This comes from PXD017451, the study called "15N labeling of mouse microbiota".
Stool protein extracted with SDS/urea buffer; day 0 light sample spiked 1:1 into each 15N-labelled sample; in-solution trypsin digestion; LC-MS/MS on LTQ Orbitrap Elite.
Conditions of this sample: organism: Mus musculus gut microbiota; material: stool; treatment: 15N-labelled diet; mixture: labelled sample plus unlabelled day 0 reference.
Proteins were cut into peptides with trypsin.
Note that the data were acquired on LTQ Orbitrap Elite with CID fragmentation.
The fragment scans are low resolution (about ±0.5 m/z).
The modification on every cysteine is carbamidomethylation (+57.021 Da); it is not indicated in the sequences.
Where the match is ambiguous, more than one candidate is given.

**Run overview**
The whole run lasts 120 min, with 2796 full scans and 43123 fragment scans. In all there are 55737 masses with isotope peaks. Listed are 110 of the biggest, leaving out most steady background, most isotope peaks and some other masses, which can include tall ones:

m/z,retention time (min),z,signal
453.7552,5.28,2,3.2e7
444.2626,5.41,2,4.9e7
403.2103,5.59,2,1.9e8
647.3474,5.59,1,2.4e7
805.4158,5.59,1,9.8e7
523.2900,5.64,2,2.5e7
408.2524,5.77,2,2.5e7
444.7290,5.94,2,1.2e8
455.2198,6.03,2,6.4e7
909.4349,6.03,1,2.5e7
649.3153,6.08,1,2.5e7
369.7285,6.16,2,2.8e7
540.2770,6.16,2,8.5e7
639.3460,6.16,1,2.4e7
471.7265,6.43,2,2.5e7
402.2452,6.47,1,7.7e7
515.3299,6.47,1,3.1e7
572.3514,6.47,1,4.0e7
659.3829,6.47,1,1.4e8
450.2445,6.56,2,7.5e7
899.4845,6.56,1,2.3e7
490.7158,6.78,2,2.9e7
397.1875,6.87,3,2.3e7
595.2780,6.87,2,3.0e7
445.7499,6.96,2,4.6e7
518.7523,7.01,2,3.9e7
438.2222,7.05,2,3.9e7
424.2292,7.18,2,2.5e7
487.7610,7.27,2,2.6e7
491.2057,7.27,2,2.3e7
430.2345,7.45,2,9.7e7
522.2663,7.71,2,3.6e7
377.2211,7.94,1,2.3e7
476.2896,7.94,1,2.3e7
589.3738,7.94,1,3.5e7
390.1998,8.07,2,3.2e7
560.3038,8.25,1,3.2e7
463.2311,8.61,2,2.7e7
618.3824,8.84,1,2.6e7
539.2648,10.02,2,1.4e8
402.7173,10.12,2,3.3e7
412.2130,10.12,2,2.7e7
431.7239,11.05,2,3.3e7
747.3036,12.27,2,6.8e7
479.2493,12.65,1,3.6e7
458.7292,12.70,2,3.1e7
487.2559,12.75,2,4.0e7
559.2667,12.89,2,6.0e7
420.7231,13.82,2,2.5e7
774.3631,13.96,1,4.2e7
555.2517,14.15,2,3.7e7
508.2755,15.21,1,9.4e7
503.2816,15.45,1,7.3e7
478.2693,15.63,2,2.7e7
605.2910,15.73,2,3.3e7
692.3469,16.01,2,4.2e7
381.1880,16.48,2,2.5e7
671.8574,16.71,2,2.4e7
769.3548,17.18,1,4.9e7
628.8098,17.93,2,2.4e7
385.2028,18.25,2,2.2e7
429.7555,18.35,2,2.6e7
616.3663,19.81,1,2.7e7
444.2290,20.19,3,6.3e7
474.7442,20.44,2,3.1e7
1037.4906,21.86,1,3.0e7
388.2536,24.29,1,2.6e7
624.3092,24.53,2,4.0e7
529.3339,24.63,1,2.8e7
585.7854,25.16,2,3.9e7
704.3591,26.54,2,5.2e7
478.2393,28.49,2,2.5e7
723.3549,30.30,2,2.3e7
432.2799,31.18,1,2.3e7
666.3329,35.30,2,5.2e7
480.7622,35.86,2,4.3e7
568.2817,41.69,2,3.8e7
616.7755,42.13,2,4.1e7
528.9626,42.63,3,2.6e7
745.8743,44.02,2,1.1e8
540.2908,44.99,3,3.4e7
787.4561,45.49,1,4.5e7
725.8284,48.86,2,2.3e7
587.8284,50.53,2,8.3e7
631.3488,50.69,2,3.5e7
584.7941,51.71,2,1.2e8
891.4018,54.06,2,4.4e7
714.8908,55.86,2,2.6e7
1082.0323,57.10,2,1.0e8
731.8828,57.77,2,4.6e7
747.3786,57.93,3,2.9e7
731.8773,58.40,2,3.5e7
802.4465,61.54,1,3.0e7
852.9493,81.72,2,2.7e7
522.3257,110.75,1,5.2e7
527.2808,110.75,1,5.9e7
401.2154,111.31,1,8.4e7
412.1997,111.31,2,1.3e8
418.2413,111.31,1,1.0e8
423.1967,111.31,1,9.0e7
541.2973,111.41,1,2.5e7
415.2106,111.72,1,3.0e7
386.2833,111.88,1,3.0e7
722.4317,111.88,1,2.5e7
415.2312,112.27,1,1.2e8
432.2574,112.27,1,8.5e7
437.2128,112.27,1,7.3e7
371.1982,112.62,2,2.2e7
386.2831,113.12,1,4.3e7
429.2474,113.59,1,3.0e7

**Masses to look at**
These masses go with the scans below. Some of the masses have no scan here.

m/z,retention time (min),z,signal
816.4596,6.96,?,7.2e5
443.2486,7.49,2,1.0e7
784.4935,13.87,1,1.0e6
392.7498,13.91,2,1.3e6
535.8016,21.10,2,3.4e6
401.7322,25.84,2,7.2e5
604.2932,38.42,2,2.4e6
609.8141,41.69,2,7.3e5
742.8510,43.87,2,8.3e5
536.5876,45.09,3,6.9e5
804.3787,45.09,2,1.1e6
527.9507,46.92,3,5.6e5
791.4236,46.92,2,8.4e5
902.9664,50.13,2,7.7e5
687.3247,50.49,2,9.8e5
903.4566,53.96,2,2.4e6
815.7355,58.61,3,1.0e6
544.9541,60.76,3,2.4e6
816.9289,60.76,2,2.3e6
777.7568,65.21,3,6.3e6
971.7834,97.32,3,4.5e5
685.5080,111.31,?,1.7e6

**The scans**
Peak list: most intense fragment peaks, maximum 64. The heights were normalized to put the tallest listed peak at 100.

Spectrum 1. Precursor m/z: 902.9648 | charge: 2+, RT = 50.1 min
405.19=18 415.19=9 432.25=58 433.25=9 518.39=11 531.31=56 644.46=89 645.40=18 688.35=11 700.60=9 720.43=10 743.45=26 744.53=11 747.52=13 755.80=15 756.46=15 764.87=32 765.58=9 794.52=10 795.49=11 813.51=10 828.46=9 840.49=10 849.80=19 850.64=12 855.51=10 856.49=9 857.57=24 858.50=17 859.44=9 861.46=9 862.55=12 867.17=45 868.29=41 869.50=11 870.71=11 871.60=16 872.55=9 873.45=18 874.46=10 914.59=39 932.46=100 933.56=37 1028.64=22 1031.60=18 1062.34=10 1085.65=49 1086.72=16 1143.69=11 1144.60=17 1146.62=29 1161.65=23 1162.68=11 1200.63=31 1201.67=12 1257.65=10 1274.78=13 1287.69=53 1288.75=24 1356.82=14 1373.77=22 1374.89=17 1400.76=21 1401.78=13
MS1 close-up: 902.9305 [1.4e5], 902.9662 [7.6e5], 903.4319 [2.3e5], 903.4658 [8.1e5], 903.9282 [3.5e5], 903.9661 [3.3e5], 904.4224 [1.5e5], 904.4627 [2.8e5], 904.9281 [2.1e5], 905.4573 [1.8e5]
Hits:
- LYQLSDGNGNVLVQER - 99%
Assignments:
* 432.25 = y3
* 531.31 = y4
* 644.46 = y5
* 743.45 = y6
* 857.57 = y7
* 914.59 = y8
* 1028.64 = y9
* 1085.65 = y10
* 1200.63 = y11
* 1287.69 = y12
* 1400.76 = y13
* 764.87 = y14++
* 405.19 = b3
* 518.39 = b4
* 720.43 = b6
* 1161.65 = b11
* 1274.78 = b12
* 1373.77 = b13
* 840.49 = y7-NH3
* 873.45 = b8-H2O
* 1143.69 = b11-H2O
* 1144.60 = b11-NH3
* 1257.65 = b12-NH3
* 1356.82 = b13-NH3
* 433.25 = y3 isotope
* 645.40 = y5 isotope
* 744.53 = y6 isotope
* 1086.72 = y10 isotope
* 1162.68 = b11 isotope
* 1201.67 = y11 isotope
* 1288.75 = y12 isotope
* 1374.89 = b13 isotope
* 1401.78 = y13 isotope

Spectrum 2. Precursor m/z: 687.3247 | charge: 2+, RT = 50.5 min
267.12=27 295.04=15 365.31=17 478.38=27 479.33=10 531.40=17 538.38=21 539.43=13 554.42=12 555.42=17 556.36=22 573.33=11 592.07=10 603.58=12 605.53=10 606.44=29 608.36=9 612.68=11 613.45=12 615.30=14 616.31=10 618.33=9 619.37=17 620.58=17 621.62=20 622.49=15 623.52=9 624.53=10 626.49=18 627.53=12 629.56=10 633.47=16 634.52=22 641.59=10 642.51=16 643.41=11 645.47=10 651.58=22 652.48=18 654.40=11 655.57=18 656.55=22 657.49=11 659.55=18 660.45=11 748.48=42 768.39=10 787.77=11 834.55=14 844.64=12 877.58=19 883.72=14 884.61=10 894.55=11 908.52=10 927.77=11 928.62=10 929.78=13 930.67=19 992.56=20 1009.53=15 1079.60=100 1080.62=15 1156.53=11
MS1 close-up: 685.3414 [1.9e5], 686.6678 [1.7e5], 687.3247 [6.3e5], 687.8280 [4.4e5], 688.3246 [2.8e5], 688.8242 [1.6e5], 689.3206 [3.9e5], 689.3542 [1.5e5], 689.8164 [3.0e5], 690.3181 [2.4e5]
Hits:
- MYSDEAAQIFAK - 99%
Assignments:
* 365.31 = y3
* 478.38 = y4
* 606.44 = y5
* 748.48 = y7
* 877.58 = y8
* 992.56 = y9
* 1079.60 = y10
* 768.39 = b7
* 1009.53 = b9
* 1156.53 = b10
* 608.36 = b5-H2O
* 267.12 = a2
* 1080.62 = y10 isotope

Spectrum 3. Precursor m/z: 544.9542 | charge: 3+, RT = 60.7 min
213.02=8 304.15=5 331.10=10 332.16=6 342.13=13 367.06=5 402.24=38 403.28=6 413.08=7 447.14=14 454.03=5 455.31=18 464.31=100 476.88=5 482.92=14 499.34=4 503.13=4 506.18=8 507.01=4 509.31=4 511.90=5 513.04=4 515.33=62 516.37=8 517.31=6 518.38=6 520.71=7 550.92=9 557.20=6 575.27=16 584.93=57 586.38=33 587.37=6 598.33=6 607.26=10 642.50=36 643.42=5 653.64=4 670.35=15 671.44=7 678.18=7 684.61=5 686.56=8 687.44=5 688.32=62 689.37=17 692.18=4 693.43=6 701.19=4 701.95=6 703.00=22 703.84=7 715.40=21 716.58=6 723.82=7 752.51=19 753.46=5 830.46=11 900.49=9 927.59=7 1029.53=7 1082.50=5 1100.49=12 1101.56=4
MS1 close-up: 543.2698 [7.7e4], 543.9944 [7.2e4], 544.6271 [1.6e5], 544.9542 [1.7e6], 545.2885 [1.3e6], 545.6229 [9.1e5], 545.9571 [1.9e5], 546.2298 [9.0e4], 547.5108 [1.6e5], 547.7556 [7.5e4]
Hits:
- EGYDKLPDEALAALK - 99%
Assignments:
* 331.10 = y3
* 402.24 = y4
* 515.33 = y5
* 586.38 = y6
* 715.40 = y7
* 830.46 = y8
* 927.59 = y9
* 464.31 = y9++
* 520.71 = y10++
* 584.93 = y11++
* 642.50 = y12++
* 723.82 = y13++
* 482.92 = y13+++
* 752.51 = y14++
* 455.31 = y9-H2O++
* 447.14 = b4-H2O
* 575.27 = b5-H2O
* 688.32 = b6-H2O
* 1100.49 = b10-H2O
* 550.92 = b10-H2O++
* 607.26 = b11-H2O++
* 403.28 = y4 isotope
* 516.37 = y5 isotope
* 587.37 = y6 isotope
* 689.37 = b6-H2O isotope
* 716.58 = y7 isotope
* 1101.56 = b10-H2O isotope

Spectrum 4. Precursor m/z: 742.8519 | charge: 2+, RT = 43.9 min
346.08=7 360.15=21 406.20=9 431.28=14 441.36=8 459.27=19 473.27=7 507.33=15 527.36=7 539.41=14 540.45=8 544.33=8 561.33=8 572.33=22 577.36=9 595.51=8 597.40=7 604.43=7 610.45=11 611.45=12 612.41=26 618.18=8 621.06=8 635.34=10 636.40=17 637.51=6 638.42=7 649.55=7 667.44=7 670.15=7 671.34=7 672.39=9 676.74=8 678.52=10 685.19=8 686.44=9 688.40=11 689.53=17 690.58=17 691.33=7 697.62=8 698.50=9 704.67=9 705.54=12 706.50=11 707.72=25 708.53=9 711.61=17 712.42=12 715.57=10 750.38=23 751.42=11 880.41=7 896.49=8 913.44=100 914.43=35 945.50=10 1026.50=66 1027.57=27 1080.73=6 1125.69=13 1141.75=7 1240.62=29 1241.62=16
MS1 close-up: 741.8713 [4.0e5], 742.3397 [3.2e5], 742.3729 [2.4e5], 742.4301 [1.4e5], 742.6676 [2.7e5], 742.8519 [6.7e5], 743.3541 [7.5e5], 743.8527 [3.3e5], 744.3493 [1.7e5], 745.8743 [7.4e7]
Hits:
- IMDVLYNETGDSK - 99%
Assignments:
* 406.20 = y4
* 507.33 = y5
* 636.40 = y6
* 750.38 = y7
* 913.44 = y8
* 1026.50 = y9
* 1125.69 = y10
* 1240.62 = y11
* 621.06 = y11++
* 686.44 = y12++
* 360.15 = b3
* 459.27 = b4
* 572.33 = b5
* 441.36 = b4-H2O
* 431.28 = a4
* 544.33 = a5
* 637.51 = y6 isotope
* 751.42 = y7 isotope
* 914.43 = y8 isotope
* 1027.57 = y9 isotope
* 1241.62 = y11 isotope

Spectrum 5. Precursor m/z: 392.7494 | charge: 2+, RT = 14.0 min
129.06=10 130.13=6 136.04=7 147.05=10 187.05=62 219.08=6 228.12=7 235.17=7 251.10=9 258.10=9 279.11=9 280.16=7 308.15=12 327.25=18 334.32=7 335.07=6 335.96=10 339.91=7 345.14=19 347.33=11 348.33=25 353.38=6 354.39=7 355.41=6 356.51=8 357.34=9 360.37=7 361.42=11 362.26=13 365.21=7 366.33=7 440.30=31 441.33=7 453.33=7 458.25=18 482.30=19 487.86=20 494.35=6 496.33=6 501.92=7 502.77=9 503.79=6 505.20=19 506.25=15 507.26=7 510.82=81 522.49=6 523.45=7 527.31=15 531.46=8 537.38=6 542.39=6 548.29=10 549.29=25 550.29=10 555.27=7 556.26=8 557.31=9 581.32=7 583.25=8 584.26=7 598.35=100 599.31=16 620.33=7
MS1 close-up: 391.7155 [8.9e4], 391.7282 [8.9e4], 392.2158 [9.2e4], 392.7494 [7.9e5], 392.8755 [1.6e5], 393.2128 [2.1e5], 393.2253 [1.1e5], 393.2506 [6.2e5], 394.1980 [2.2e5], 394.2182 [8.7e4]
Hits:
- KVVISAPA - 99%
Assignments:
* 187.05 = y2
* 258.10 = y3
* 345.14 = y4
* 458.25 = y5
* 557.31 = y6
* 228.12 = b2
* 327.25 = b3
* 440.30 = b4
* 527.31 = b5
* 598.35 = b6
* 581.32 = b6-NH3
* 441.33 = b4 isotope
* 599.31 = b6 isotope

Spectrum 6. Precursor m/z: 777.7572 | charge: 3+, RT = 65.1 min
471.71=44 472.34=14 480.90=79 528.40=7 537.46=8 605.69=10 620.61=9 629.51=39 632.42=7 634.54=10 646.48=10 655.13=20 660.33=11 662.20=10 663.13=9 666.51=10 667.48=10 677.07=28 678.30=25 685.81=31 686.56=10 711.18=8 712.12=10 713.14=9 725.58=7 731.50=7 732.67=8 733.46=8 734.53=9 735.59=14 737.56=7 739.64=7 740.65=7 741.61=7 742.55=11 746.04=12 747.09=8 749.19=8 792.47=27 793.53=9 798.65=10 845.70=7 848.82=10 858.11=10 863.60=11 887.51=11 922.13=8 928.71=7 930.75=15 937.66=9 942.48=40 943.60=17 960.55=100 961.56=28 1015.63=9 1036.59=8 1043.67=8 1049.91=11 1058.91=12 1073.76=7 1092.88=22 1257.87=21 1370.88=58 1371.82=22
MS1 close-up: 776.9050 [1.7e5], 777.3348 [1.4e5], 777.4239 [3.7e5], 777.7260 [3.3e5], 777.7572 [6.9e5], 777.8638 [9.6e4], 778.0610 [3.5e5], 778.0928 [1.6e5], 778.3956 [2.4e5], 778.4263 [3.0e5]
Hits: none found

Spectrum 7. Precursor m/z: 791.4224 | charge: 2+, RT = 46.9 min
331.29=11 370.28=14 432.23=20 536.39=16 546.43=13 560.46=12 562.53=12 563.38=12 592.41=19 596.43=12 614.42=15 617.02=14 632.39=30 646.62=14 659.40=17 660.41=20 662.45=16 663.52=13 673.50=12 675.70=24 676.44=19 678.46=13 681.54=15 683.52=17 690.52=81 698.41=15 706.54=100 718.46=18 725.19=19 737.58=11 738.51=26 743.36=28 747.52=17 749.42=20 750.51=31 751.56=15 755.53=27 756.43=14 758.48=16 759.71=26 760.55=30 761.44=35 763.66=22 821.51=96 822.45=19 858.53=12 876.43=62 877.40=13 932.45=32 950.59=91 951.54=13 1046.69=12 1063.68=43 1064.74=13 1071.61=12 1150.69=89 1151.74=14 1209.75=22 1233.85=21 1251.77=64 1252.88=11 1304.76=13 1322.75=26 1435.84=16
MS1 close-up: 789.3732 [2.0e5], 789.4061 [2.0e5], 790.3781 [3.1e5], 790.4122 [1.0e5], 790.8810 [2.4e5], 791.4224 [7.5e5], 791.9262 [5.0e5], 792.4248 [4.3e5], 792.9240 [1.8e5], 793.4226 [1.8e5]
Hits:
- SDKTSLEN[Deamidated]GLYIIK - 99%
Assignments:
* 536.39 = y4
* 706.54 = y6
* 821.51 = y7
* 950.59 = y8
* 1063.68 = y9
* 1150.69 = y10
* 1251.77 = y11
* 690.52 = y12++
* 331.29 = b3
* 432.23 = b4
* 632.39 = b6
* 761.44 = b7
* 876.43 = b8
* 1209.75 = b11
* 1322.75 = b12
* 1435.84 = b13
* 718.46 = b13++
* 614.42 = b6-H2O
* 743.36 = b7-H2O
* 858.53 = b8-H2O
* 1304.76 = b12-H2O
* 1046.69 = y9-NH3 or b10
* 822.45 = y7 isotope
* 877.40 = b8 isotope
* 951.54 = y8 isotope
* 1064.74 = y9 isotope
* 1151.74 = y10 isotope
* 1252.88 = y11 isotope

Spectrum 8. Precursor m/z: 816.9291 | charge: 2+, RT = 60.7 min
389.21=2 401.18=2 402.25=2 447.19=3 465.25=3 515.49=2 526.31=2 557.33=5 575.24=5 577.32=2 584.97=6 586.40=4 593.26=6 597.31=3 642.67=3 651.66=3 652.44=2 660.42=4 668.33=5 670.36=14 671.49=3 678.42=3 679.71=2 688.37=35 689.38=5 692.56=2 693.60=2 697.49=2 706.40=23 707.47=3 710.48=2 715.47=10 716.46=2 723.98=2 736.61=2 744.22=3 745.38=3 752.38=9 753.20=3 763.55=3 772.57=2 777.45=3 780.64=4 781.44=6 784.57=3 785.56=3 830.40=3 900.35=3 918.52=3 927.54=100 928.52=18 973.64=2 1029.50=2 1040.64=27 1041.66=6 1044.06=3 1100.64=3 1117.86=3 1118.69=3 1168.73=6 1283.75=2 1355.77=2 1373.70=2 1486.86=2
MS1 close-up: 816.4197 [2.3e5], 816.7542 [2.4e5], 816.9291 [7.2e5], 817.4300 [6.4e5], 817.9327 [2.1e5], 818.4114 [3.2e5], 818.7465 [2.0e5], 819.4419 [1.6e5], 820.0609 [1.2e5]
Same neutral mass as scan 3, in a different charge state and at about the same time. The peaks in common include that scan's y5, y6, y7, y8, y9, y11++, y13++ and y14++.
Hits:
- EGYDKLPDEALAALK - 99%
Assignments:
* 515.49 = y5
* 586.40 = y6
* 715.47 = y7
* 830.40 = y8
* 927.54 = y9
* 1040.64 = y10
* 1168.73 = y11
* 584.97 = y11++
* 1283.75 = y12
* 723.98 = y13++
* 752.38 = y14++
* 465.25 = b4
* 593.26 = b5
* 706.40 = b6
* 918.52 = b8
* 1373.70 = b13
* 697.49 = y7-H2O
* 447.19 = b4-H2O
* 575.24 = b5-H2O
* 688.37 = b6-H2O
* 900.35 = b8-H2O
* 1029.50 = b9-H2O
* 1355.77 = b13-H2O
* 678.42 = a6
* 707.47 = b6 isotope
* 716.46 = y7 isotope
* 928.52 = y9 isotope
* 1041.66 = y10 isotope

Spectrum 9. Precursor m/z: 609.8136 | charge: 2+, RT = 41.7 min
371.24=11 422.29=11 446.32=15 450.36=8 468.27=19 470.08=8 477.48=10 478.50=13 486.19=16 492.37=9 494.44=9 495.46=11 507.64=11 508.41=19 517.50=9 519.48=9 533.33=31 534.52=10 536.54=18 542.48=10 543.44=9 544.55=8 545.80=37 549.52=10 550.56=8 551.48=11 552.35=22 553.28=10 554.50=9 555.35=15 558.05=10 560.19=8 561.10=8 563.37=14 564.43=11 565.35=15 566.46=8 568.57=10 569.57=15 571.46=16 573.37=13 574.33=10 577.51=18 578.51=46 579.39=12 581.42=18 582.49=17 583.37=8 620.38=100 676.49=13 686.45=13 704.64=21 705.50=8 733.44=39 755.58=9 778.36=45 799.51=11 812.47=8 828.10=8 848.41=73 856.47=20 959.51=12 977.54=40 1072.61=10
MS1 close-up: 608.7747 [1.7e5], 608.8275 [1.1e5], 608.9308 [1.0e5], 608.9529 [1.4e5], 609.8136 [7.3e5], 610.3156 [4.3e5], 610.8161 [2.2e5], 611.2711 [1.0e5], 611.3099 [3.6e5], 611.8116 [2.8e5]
Hits:
- AGLEDISSGELK - 99%
Assignments:
* 446.32 = y4
* 533.33 = y5
* 620.38 = y6
* 733.44 = y7
* 848.41 = y8
* 977.54 = y9
* 545.80 = y10++
* 371.24 = b4
* 486.19 = b5
* 686.45 = b7
* 959.51 = b10
* 468.27 = b5-H2O
* 581.42 = b6-H2O
* 812.47 = b9-H2O
* 1072.61 = b11 or y10-H2O
* 534.52 = y5 isotope

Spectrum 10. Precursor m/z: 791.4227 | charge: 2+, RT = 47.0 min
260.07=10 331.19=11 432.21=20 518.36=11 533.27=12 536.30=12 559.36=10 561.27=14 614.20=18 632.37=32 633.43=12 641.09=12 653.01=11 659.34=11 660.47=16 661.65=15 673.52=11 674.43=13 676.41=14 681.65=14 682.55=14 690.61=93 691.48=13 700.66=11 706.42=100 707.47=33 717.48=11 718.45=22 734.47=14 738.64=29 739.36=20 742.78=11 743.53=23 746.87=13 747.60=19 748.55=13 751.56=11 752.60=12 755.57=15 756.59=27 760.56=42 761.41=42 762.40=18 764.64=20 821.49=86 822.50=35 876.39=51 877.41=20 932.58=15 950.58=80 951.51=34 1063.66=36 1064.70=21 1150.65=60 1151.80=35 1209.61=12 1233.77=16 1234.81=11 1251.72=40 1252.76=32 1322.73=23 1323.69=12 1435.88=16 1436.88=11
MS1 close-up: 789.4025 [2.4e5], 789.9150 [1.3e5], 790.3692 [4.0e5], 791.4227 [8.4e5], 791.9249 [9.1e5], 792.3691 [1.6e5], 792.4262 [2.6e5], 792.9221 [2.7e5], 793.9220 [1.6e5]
Same precursor as scan 7 and at about the same time. Shared peaks include scan 7's y4, y6, y7, y8, y9, y10, y11 and y12++.
Hits:
- SDKTSLEN[Deamidated]GLYIIK - 99%
Assignments:
* 536.30 = y4
* 706.42 = y6
* 821.49 = y7
* 950.58 = y8
* 1063.66 = y9
* 1150.65 = y10
* 1251.72 = y11
* 690.61 = y12++
* 331.19 = b3
* 432.21 = b4
* 632.37 = b6
* 761.41 = b7
* 876.39 = b8
* 1209.61 = b11
* 1322.73 = b12
* 1435.88 = b13
* 718.45 = b13++
* 518.36 = y4-H2O
* 932.58 = y8-H2O
* 633.43 = b6 isotope
* 707.47 = y6 isotope
* 762.40 = b7 isotope
* 822.50 = y7 isotope
* 877.41 = b8 isotope
* 951.51 = y8 isotope
* 1064.70 = y9 isotope
* 1151.80 = y10 isotope
* 1252.76 = y11 isotope
* 1323.69 = b12 isotope
* 1436.88 = b13 isotope

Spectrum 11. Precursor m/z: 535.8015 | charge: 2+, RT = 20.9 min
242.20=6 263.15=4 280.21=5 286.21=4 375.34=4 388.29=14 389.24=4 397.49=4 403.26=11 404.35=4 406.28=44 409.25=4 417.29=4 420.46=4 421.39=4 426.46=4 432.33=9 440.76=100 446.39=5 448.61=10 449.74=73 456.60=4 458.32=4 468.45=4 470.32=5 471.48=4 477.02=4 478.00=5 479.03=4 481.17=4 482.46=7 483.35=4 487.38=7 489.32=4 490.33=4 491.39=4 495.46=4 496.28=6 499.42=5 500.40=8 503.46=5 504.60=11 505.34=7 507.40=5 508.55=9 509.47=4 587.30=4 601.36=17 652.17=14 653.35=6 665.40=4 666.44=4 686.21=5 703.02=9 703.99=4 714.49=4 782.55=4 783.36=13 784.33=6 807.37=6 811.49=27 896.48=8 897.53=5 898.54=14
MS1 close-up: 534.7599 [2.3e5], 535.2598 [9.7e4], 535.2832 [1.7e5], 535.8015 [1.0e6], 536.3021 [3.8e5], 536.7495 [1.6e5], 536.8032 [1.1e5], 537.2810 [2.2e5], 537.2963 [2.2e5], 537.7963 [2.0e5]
Hits:
- ATSPINVVNR - 99%
Assignments:
* 388.29 = y3
* 487.38 = y4
* 601.36 = y5
* 714.49 = y6
* 811.49 = y7
* 406.28 = y7++
* 898.54 = y8
* 449.74 = y8++
* 782.55 = b8
* 896.48 = b9
* 440.76 = y8-H2O++
* 242.20 = b3-H2O
* 665.40 = b7-H2O
* 389.24 = y3 isotope
* 897.53 = b9 isotope

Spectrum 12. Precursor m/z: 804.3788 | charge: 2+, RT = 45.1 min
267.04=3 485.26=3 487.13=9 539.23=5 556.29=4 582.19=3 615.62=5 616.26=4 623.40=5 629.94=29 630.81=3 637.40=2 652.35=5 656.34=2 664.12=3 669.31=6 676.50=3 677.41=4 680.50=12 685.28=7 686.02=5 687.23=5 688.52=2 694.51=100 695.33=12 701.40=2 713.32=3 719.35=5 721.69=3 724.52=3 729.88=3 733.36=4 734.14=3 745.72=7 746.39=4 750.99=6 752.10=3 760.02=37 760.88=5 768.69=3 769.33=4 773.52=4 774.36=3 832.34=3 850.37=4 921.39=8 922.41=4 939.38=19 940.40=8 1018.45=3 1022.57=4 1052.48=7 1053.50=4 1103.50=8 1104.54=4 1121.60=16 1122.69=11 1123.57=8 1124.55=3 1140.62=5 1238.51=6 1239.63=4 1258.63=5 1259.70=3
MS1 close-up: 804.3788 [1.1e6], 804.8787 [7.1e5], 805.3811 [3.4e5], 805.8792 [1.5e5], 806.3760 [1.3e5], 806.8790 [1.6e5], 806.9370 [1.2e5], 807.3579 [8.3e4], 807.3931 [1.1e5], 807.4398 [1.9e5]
Hits:
- AANLDAIHDTVHEMA - 99%
Assignments:
* 487.13 = y4
* 939.38 = y8
* 1052.48 = y9
* 1238.51 = y11
* 733.36 = y13++
* 485.26 = b5
* 556.29 = b6
* 921.39 = b9
* 1022.57 = b10
* 1121.60 = b11
* 1258.63 = b12
* 629.94 = b12++
* 694.51 = b13++
* 539.23 = b6-NH3
* 652.35 = b7-NH3
* 1103.50 = b11-H2O
* 760.02 = b14++ or y14-H2O++
* 922.41 = b9 isotope
* 940.40 = y8 isotope
* 1053.50 = y9 isotope
* 1122.69 = b11 isotope
* 1239.63 = y11 isotope
* 1259.70 = b12 isotope

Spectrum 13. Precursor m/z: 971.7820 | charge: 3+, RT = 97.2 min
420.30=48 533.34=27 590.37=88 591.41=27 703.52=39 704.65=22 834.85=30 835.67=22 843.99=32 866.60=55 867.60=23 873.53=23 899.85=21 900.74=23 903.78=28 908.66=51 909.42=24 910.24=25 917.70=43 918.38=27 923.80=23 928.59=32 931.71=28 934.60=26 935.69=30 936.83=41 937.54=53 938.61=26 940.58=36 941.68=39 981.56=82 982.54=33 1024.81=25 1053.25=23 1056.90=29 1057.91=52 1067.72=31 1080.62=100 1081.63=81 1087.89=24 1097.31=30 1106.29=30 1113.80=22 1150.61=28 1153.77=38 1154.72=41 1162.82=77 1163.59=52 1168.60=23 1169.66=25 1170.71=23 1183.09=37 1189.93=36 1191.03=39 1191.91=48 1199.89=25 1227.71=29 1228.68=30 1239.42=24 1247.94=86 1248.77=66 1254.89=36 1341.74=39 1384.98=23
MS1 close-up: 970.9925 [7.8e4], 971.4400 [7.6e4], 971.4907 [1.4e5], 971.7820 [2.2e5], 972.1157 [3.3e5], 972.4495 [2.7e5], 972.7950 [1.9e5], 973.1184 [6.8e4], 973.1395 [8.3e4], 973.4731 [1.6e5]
Hits:
- EYLMDEGNKNFTDEFVDYLGIWSK - 90%
Assignments:
* 420.30 = y3
* 533.34 = y4
* 590.37 = y5
* 703.52 = y6
* 866.60 = y7
* 981.56 = y8
* 1080.62 = y9
* 1227.71 = y10
* 1254.89 = y21++
* 1341.74 = b11
* 843.99 = b14++
* 1024.81 = b17++
* 1106.29 = b18++
* 1162.82 = b19++
* 1191.03 = b20++
* 1247.94 = b21++
* 834.85 = b14-H2O++
* 917.70 = y15++ or b15++
* 591.41 = y5 isotope
* 704.65 = y6 isotope
* 867.60 = y7 isotope
* 982.54 = y8 isotope
* 1081.63 = y9 isotope

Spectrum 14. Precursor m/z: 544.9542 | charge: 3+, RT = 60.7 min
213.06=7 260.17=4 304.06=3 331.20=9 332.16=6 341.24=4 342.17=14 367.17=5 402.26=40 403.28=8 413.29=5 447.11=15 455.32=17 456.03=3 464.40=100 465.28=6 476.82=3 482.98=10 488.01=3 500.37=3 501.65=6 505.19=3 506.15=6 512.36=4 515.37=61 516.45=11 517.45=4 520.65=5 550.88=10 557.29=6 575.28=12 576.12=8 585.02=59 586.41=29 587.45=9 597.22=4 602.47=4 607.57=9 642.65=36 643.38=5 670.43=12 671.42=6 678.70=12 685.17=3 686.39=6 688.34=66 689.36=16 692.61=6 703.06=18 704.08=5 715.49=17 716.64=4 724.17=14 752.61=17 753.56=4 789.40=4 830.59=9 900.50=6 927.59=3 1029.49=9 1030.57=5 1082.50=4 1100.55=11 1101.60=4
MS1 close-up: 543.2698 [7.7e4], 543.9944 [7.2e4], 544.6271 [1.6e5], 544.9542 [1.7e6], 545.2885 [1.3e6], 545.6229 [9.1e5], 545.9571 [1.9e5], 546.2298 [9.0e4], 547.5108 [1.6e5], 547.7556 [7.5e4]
Same precursor as scan 3 and at about the same time. The peaks in common include that scan's y8, y9, y9++, y11++, y12++, y13++, y13+++ and y14++.
Hits:
- EGYDKLPDEALAALK - 99%
Assignments:
* 260.17 = y2
* 331.20 = y3
* 402.26 = y4
* 515.37 = y5
* 586.41 = y6
* 715.49 = y7
* 830.59 = y8
* 927.59 = y9
* 464.40 = y9++
* 585.02 = y11++
* 642.65 = y12++
* 724.17 = y13++
* 482.98 = y13+++
* 752.61 = y14++
* 455.32 = y9-H2O++
* 447.11 = b4-H2O
* 575.28 = b5-H2O
* 688.34 = b6-H2O
* 1029.49 = b9-H2O
* 1100.55 = b10-H2O
* 550.88 = b10-H2O++
* 607.57 = b11-H2O++
* 403.28 = y4 isotope
* 516.45 = y5 isotope
* 587.45 = y6 isotope
* 716.64 = y7 isotope
* 1030.57 = b9-H2O isotope
* 1101.60 = b10-H2O isotope

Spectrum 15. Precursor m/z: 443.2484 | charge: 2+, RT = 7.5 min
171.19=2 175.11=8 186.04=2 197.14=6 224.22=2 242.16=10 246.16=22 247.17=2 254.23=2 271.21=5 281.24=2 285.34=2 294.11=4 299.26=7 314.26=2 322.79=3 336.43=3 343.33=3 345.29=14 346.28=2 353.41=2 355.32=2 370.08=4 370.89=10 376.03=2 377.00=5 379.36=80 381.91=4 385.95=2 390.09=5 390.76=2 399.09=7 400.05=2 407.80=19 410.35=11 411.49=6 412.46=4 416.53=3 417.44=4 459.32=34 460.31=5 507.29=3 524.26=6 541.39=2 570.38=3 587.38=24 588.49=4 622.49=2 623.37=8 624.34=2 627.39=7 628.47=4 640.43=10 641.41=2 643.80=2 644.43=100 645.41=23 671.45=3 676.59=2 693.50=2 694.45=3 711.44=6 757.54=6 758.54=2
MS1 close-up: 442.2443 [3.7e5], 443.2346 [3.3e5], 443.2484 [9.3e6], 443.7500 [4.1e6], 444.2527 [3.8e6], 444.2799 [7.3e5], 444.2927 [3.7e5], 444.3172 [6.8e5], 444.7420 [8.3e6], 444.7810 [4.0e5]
Hits:
- AGLGQNVAR - 99%
Assignments:
* 175.11 = y1
* 246.16 = y2
* 345.29 = y3
* 459.32 = y4
* 587.38 = y5
* 644.43 = y6
* 757.54 = y7
* 379.36 = y7++
* 407.80 = y8++
* 242.16 = b3
* 299.26 = b4
* 541.39 = b6
* 640.43 = b7
* 711.44 = b8
* 570.38 = y5-NH3
* 627.39 = y6-NH3
* 224.22 = b3-H2O
* 281.24 = b4-H2O
* 410.35 = b5-NH3
* 524.26 = b6-NH3
* 623.37 = b7-NH3
* 693.50 = b8-H2O
* 694.45 = b8-NH3
* 460.31 = y4 isotope
* 588.49 = y5 isotope
* 624.34 = b7-NH3 isotope
* 628.47 = y6-NH3 isotope
* 641.41 = b7 isotope
* 645.41 = y6 isotope
* 758.54 = y7 isotope

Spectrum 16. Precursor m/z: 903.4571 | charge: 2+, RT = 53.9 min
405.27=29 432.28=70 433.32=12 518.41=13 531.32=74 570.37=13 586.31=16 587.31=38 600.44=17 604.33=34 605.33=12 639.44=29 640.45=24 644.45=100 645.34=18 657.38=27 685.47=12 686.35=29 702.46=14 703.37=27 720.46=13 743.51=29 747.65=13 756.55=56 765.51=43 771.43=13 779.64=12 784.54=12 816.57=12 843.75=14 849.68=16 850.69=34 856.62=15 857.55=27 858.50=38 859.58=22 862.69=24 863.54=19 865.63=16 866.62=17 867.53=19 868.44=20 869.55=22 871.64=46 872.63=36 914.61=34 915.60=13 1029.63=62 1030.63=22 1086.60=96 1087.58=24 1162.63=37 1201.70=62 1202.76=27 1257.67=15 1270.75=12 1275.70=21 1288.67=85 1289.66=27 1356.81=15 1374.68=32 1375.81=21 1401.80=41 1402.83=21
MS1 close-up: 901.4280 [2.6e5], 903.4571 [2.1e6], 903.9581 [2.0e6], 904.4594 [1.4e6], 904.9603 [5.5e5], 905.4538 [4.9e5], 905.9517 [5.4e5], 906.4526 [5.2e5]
Against scan 1, this peptide measures about 0.98 Da heavier. Shared peaks include scan 1's b4, b6, y3, y4, y5, y6, y7 and y8.
Hits:
- LYQLSDGN[Deamidated]GNVLVQER - 80%
- LYQLSDGNGN[Deamidated]VLVQER - 15%
Too few site-determining ions to place the modification firmly.
Assignments for the first candidate:
* 432.28 = y3
* 531.32 = y4
* 644.45 = y5
* 743.51 = y6
* 857.55 = y7
* 914.61 = y8
* 1029.63 = y9
* 1086.60 = y10
* 1201.70 = y11
* 1288.67 = y12
* 1401.80 = y13
* 765.51 = y14++
* 405.27 = b3
* 518.41 = b4
* 720.46 = b6
* 1162.63 = b11
* 1275.70 = b12
* 1374.68 = b13
* 587.31 = b5-H2O
* 702.46 = b6-H2O
* 703.37 = b6-NH3
* 1257.67 = b12-H2O
* 1356.81 = b13-H2O
* 433.32 = y3 isotope
* 645.34 = y5 isotope
* 915.60 = y8 isotope
* 1030.63 = y9 isotope
* 1087.58 = y10 isotope
* 1202.76 = y11 isotope
* 1289.66 = y12 isotope
* 1375.81 = b13 isotope
* 1402.83 = y13 isotope

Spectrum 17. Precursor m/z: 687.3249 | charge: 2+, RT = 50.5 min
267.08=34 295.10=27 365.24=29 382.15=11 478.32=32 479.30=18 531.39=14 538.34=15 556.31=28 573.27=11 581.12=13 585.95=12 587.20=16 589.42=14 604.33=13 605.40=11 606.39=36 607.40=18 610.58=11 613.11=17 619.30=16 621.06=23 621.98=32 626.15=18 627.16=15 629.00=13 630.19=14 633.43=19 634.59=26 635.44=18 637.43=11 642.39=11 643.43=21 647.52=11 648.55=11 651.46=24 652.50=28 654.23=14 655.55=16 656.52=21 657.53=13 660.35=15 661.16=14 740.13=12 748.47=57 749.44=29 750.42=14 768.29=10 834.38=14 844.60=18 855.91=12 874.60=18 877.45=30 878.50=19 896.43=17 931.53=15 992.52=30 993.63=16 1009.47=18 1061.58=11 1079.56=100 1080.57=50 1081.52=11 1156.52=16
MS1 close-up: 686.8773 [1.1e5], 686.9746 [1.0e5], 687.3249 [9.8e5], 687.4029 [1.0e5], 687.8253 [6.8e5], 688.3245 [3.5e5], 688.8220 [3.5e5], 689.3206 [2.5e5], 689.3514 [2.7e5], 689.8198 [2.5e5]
Same precursor as scan 2 and at about the same time. The peaks in common include that scan's b10, y3, y4, y5, y7, y8, y9 and y10.
Hits:
- MYSDEAAQIFAK - 99%
Assignments:
* 365.24 = y3
* 478.32 = y4
* 606.39 = y5
* 748.47 = y7
* 877.45 = y8
* 992.52 = y9
* 1079.56 = y10
* 621.98 = y11++
* 295.10 = b2
* 382.15 = b3
* 626.15 = b5
* 768.29 = b7
* 896.43 = b8
* 1009.47 = b9
* 1156.52 = b10
* 660.35 = y6-NH3
* 1061.58 = y10-H2O
* 267.08 = a2
* 607.40 = y5 isotope
* 749.44 = y7 isotope
* 878.50 = y8 isotope
* 993.63 = y9 isotope
* 1080.57 = y10 isotope

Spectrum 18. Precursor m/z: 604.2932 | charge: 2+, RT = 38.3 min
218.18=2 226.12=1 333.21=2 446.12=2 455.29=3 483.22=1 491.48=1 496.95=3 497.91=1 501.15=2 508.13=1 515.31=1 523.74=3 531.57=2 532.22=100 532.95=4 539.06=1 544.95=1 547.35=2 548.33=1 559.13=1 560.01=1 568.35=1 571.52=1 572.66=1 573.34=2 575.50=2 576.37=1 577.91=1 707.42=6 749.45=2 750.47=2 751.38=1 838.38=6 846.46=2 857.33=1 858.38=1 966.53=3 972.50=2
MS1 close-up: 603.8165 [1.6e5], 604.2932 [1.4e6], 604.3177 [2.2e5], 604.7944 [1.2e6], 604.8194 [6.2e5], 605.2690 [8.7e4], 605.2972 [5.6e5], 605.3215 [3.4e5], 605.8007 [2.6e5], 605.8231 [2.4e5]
Hits:
- GSPQMNFLDAK - 99%
Assignments:
* 333.21 = y3
* 707.42 = y6
* 838.38 = y7
* 966.53 = y8
* 532.22 = y9++

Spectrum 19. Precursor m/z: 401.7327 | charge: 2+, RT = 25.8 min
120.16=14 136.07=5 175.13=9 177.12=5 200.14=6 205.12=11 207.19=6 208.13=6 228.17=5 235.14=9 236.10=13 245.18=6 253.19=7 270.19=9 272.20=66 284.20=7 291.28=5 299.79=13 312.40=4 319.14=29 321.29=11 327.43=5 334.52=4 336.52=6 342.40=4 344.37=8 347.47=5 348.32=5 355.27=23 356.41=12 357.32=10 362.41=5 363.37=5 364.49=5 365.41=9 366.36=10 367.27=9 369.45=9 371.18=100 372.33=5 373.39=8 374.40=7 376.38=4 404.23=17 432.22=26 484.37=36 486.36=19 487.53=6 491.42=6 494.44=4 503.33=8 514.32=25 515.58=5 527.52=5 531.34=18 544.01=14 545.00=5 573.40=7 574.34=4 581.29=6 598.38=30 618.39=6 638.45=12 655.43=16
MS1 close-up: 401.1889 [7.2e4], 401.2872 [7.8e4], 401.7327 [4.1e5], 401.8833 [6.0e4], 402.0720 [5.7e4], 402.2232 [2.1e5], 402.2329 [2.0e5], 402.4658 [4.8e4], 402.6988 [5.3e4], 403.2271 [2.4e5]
Hits:
- FGNLVPR - 99%
Assignments:
* 175.13 = y1
* 272.20 = y2
* 371.18 = y3
* 484.37 = y4
* 598.38 = y5
* 299.79 = y5++
* 655.43 = y6
* 205.12 = b2
* 319.14 = b3
* 432.22 = b4
* 531.34 = b5
* 514.32 = b5-NH3
* 177.12 = a2
* 404.23 = a4
* 503.33 = a5
* 372.33 = y3 isotope

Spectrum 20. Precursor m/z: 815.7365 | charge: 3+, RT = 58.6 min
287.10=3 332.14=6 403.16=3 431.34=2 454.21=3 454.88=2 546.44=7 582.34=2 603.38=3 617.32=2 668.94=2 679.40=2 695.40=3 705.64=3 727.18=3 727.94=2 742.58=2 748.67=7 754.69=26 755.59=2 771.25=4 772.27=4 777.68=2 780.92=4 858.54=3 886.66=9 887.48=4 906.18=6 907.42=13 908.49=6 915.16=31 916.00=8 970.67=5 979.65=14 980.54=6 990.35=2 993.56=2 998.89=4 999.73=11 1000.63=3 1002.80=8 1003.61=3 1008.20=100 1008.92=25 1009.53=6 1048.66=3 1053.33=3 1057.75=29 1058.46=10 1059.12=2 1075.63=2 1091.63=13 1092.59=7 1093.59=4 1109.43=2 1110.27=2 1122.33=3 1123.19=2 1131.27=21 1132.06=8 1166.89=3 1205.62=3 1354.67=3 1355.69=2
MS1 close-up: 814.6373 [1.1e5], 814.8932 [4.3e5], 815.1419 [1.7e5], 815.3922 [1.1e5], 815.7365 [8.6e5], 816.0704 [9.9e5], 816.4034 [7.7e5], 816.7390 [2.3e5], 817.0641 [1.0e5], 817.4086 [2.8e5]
Hits:
- IAFVGEGGTCTFNPSPDIIHGQK - 99%
Assignments:
* 582.34 = y5
* 695.40 = y6
* 907.42 = y8
* 454.21 = y8++
* 1091.63 = y10
* 546.44 = y10++
* 1205.62 = y11
* 603.38 = y11++
* 886.66 = y16++
* 915.16 = y17++
* 979.65 = y18++
* 1008.20 = y19++
* 1131.27 = y21++
* 754.69 = y21+++
* 431.34 = b4
* 617.32 = b6
* 1354.67 = b13
* 999.73 = y19-NH3++
* 1057.75 = y20++ or b20++
* 908.49 = y8 isotope
* 1092.59 = y10 isotope
* 1355.69 = b13 isotope

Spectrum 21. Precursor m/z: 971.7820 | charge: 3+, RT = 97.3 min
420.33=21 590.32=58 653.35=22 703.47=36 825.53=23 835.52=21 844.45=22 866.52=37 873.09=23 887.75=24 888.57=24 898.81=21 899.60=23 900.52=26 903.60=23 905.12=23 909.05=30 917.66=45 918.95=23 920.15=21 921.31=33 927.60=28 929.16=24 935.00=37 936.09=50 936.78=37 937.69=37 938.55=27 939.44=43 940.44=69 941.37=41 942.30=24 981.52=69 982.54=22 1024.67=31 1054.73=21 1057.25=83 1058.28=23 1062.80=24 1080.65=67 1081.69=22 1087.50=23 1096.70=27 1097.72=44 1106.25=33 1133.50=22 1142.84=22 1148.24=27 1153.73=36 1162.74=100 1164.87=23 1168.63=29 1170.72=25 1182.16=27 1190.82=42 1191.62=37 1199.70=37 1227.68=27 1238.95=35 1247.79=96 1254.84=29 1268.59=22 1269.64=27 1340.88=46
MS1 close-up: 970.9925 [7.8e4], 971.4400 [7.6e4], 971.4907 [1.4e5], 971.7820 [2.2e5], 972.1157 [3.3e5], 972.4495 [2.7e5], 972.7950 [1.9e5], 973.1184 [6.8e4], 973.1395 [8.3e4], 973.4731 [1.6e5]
The same precursor as scan 13 and at about the same time. Shared peaks include that scan's y3, y5, y6, y7, y8, y9, y10 and y21++.
Hits:
- EYLMDEGNKNFTDEFVDYLGIWSK - 90%
Assignments:
* 420.33 = y3
* 590.32 = y5
* 703.47 = y6
* 866.52 = y7
* 981.52 = y8
* 1080.65 = y9
* 1227.68 = y10
* 1254.84 = y21++
* 1024.67 = b17++
* 1106.25 = b18++
* 1162.74 = b19++
* 1247.79 = b21++
* 1340.88 = b22++
* 1153.73 = b19-H2O++
* 1182.16 = b20-H2O++
* 917.66 = y15++ or b15++
* 982.54 = y8 isotope
* 1081.69 = y9 isotope

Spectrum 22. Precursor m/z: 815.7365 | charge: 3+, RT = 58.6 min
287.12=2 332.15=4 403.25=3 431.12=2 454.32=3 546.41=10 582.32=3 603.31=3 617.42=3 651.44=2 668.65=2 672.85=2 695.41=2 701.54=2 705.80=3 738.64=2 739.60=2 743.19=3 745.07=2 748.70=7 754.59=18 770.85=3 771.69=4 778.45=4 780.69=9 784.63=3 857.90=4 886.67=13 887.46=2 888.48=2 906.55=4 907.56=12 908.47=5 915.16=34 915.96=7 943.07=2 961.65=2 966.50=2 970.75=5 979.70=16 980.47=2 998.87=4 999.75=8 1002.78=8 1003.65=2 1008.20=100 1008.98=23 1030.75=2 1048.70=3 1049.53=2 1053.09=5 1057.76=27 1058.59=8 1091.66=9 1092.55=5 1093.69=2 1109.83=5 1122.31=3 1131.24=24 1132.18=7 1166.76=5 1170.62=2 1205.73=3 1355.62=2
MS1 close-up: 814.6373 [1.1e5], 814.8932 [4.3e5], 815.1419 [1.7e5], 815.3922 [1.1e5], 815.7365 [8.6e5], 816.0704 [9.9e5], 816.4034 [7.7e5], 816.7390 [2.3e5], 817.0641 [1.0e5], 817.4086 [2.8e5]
Same precursor as scan 20 and at about the same time. Recurring here: scan 20's y11, y11++, y16++, y17++, y18++, y19++, y21++ and y21+++.
Hits:
- IAFVGEGGTCTFNPSPDIIHGQK - 99%
Assignments:
* 582.32 = y5
* 695.41 = y6
* 907.56 = y8
* 1091.66 = y10
* 546.41 = y10++
* 1205.73 = y11
* 603.31 = y11++
* 857.90 = y15++
* 886.67 = y16++
* 915.16 = y17++
* 979.70 = y18++
* 1008.20 = y19++
* 1131.24 = y21++
* 754.59 = y21+++
* 1166.76 = y22++
* 617.42 = b6
* 1057.76 = y20++ or b20++
* 908.47 = y8 isotope
* 1092.55 = y10 isotope

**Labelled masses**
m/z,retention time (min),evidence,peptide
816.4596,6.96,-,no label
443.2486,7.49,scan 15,AGLGQNVAR
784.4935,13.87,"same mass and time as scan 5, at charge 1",KVVISAPA
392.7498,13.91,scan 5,KVVISAPA
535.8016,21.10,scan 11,ATSPINVVNR
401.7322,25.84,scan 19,FGNLVPR
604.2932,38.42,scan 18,GSPQMNFLDAK
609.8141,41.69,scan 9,AGLEDISSGELK
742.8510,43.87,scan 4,IMDVLYNETGDSK
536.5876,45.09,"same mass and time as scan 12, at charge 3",AANLDAIHDTVHEMA
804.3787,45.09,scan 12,AANLDAIHDTVHEMA
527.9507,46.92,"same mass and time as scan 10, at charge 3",SDKTSLEN[Deamidated]GLYIIK
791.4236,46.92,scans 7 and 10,SDKTSLEN[Deamidated]GLYIIK
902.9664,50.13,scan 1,LYQLSDGNGNVLVQER
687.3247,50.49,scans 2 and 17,MYSDEAAQIFAK
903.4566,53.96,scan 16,LYQLSDGN[Deamidated]GNVLVQER (site uncertain)
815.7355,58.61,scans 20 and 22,IAFVGEGGTCTFNPSPDIIHGQK
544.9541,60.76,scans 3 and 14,EGYDKLPDEALAALK
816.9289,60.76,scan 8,EGYDKLPDEALAALK
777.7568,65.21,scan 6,no label
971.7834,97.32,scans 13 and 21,EYLMDEGNKNFTDEFVDYLGIWSK
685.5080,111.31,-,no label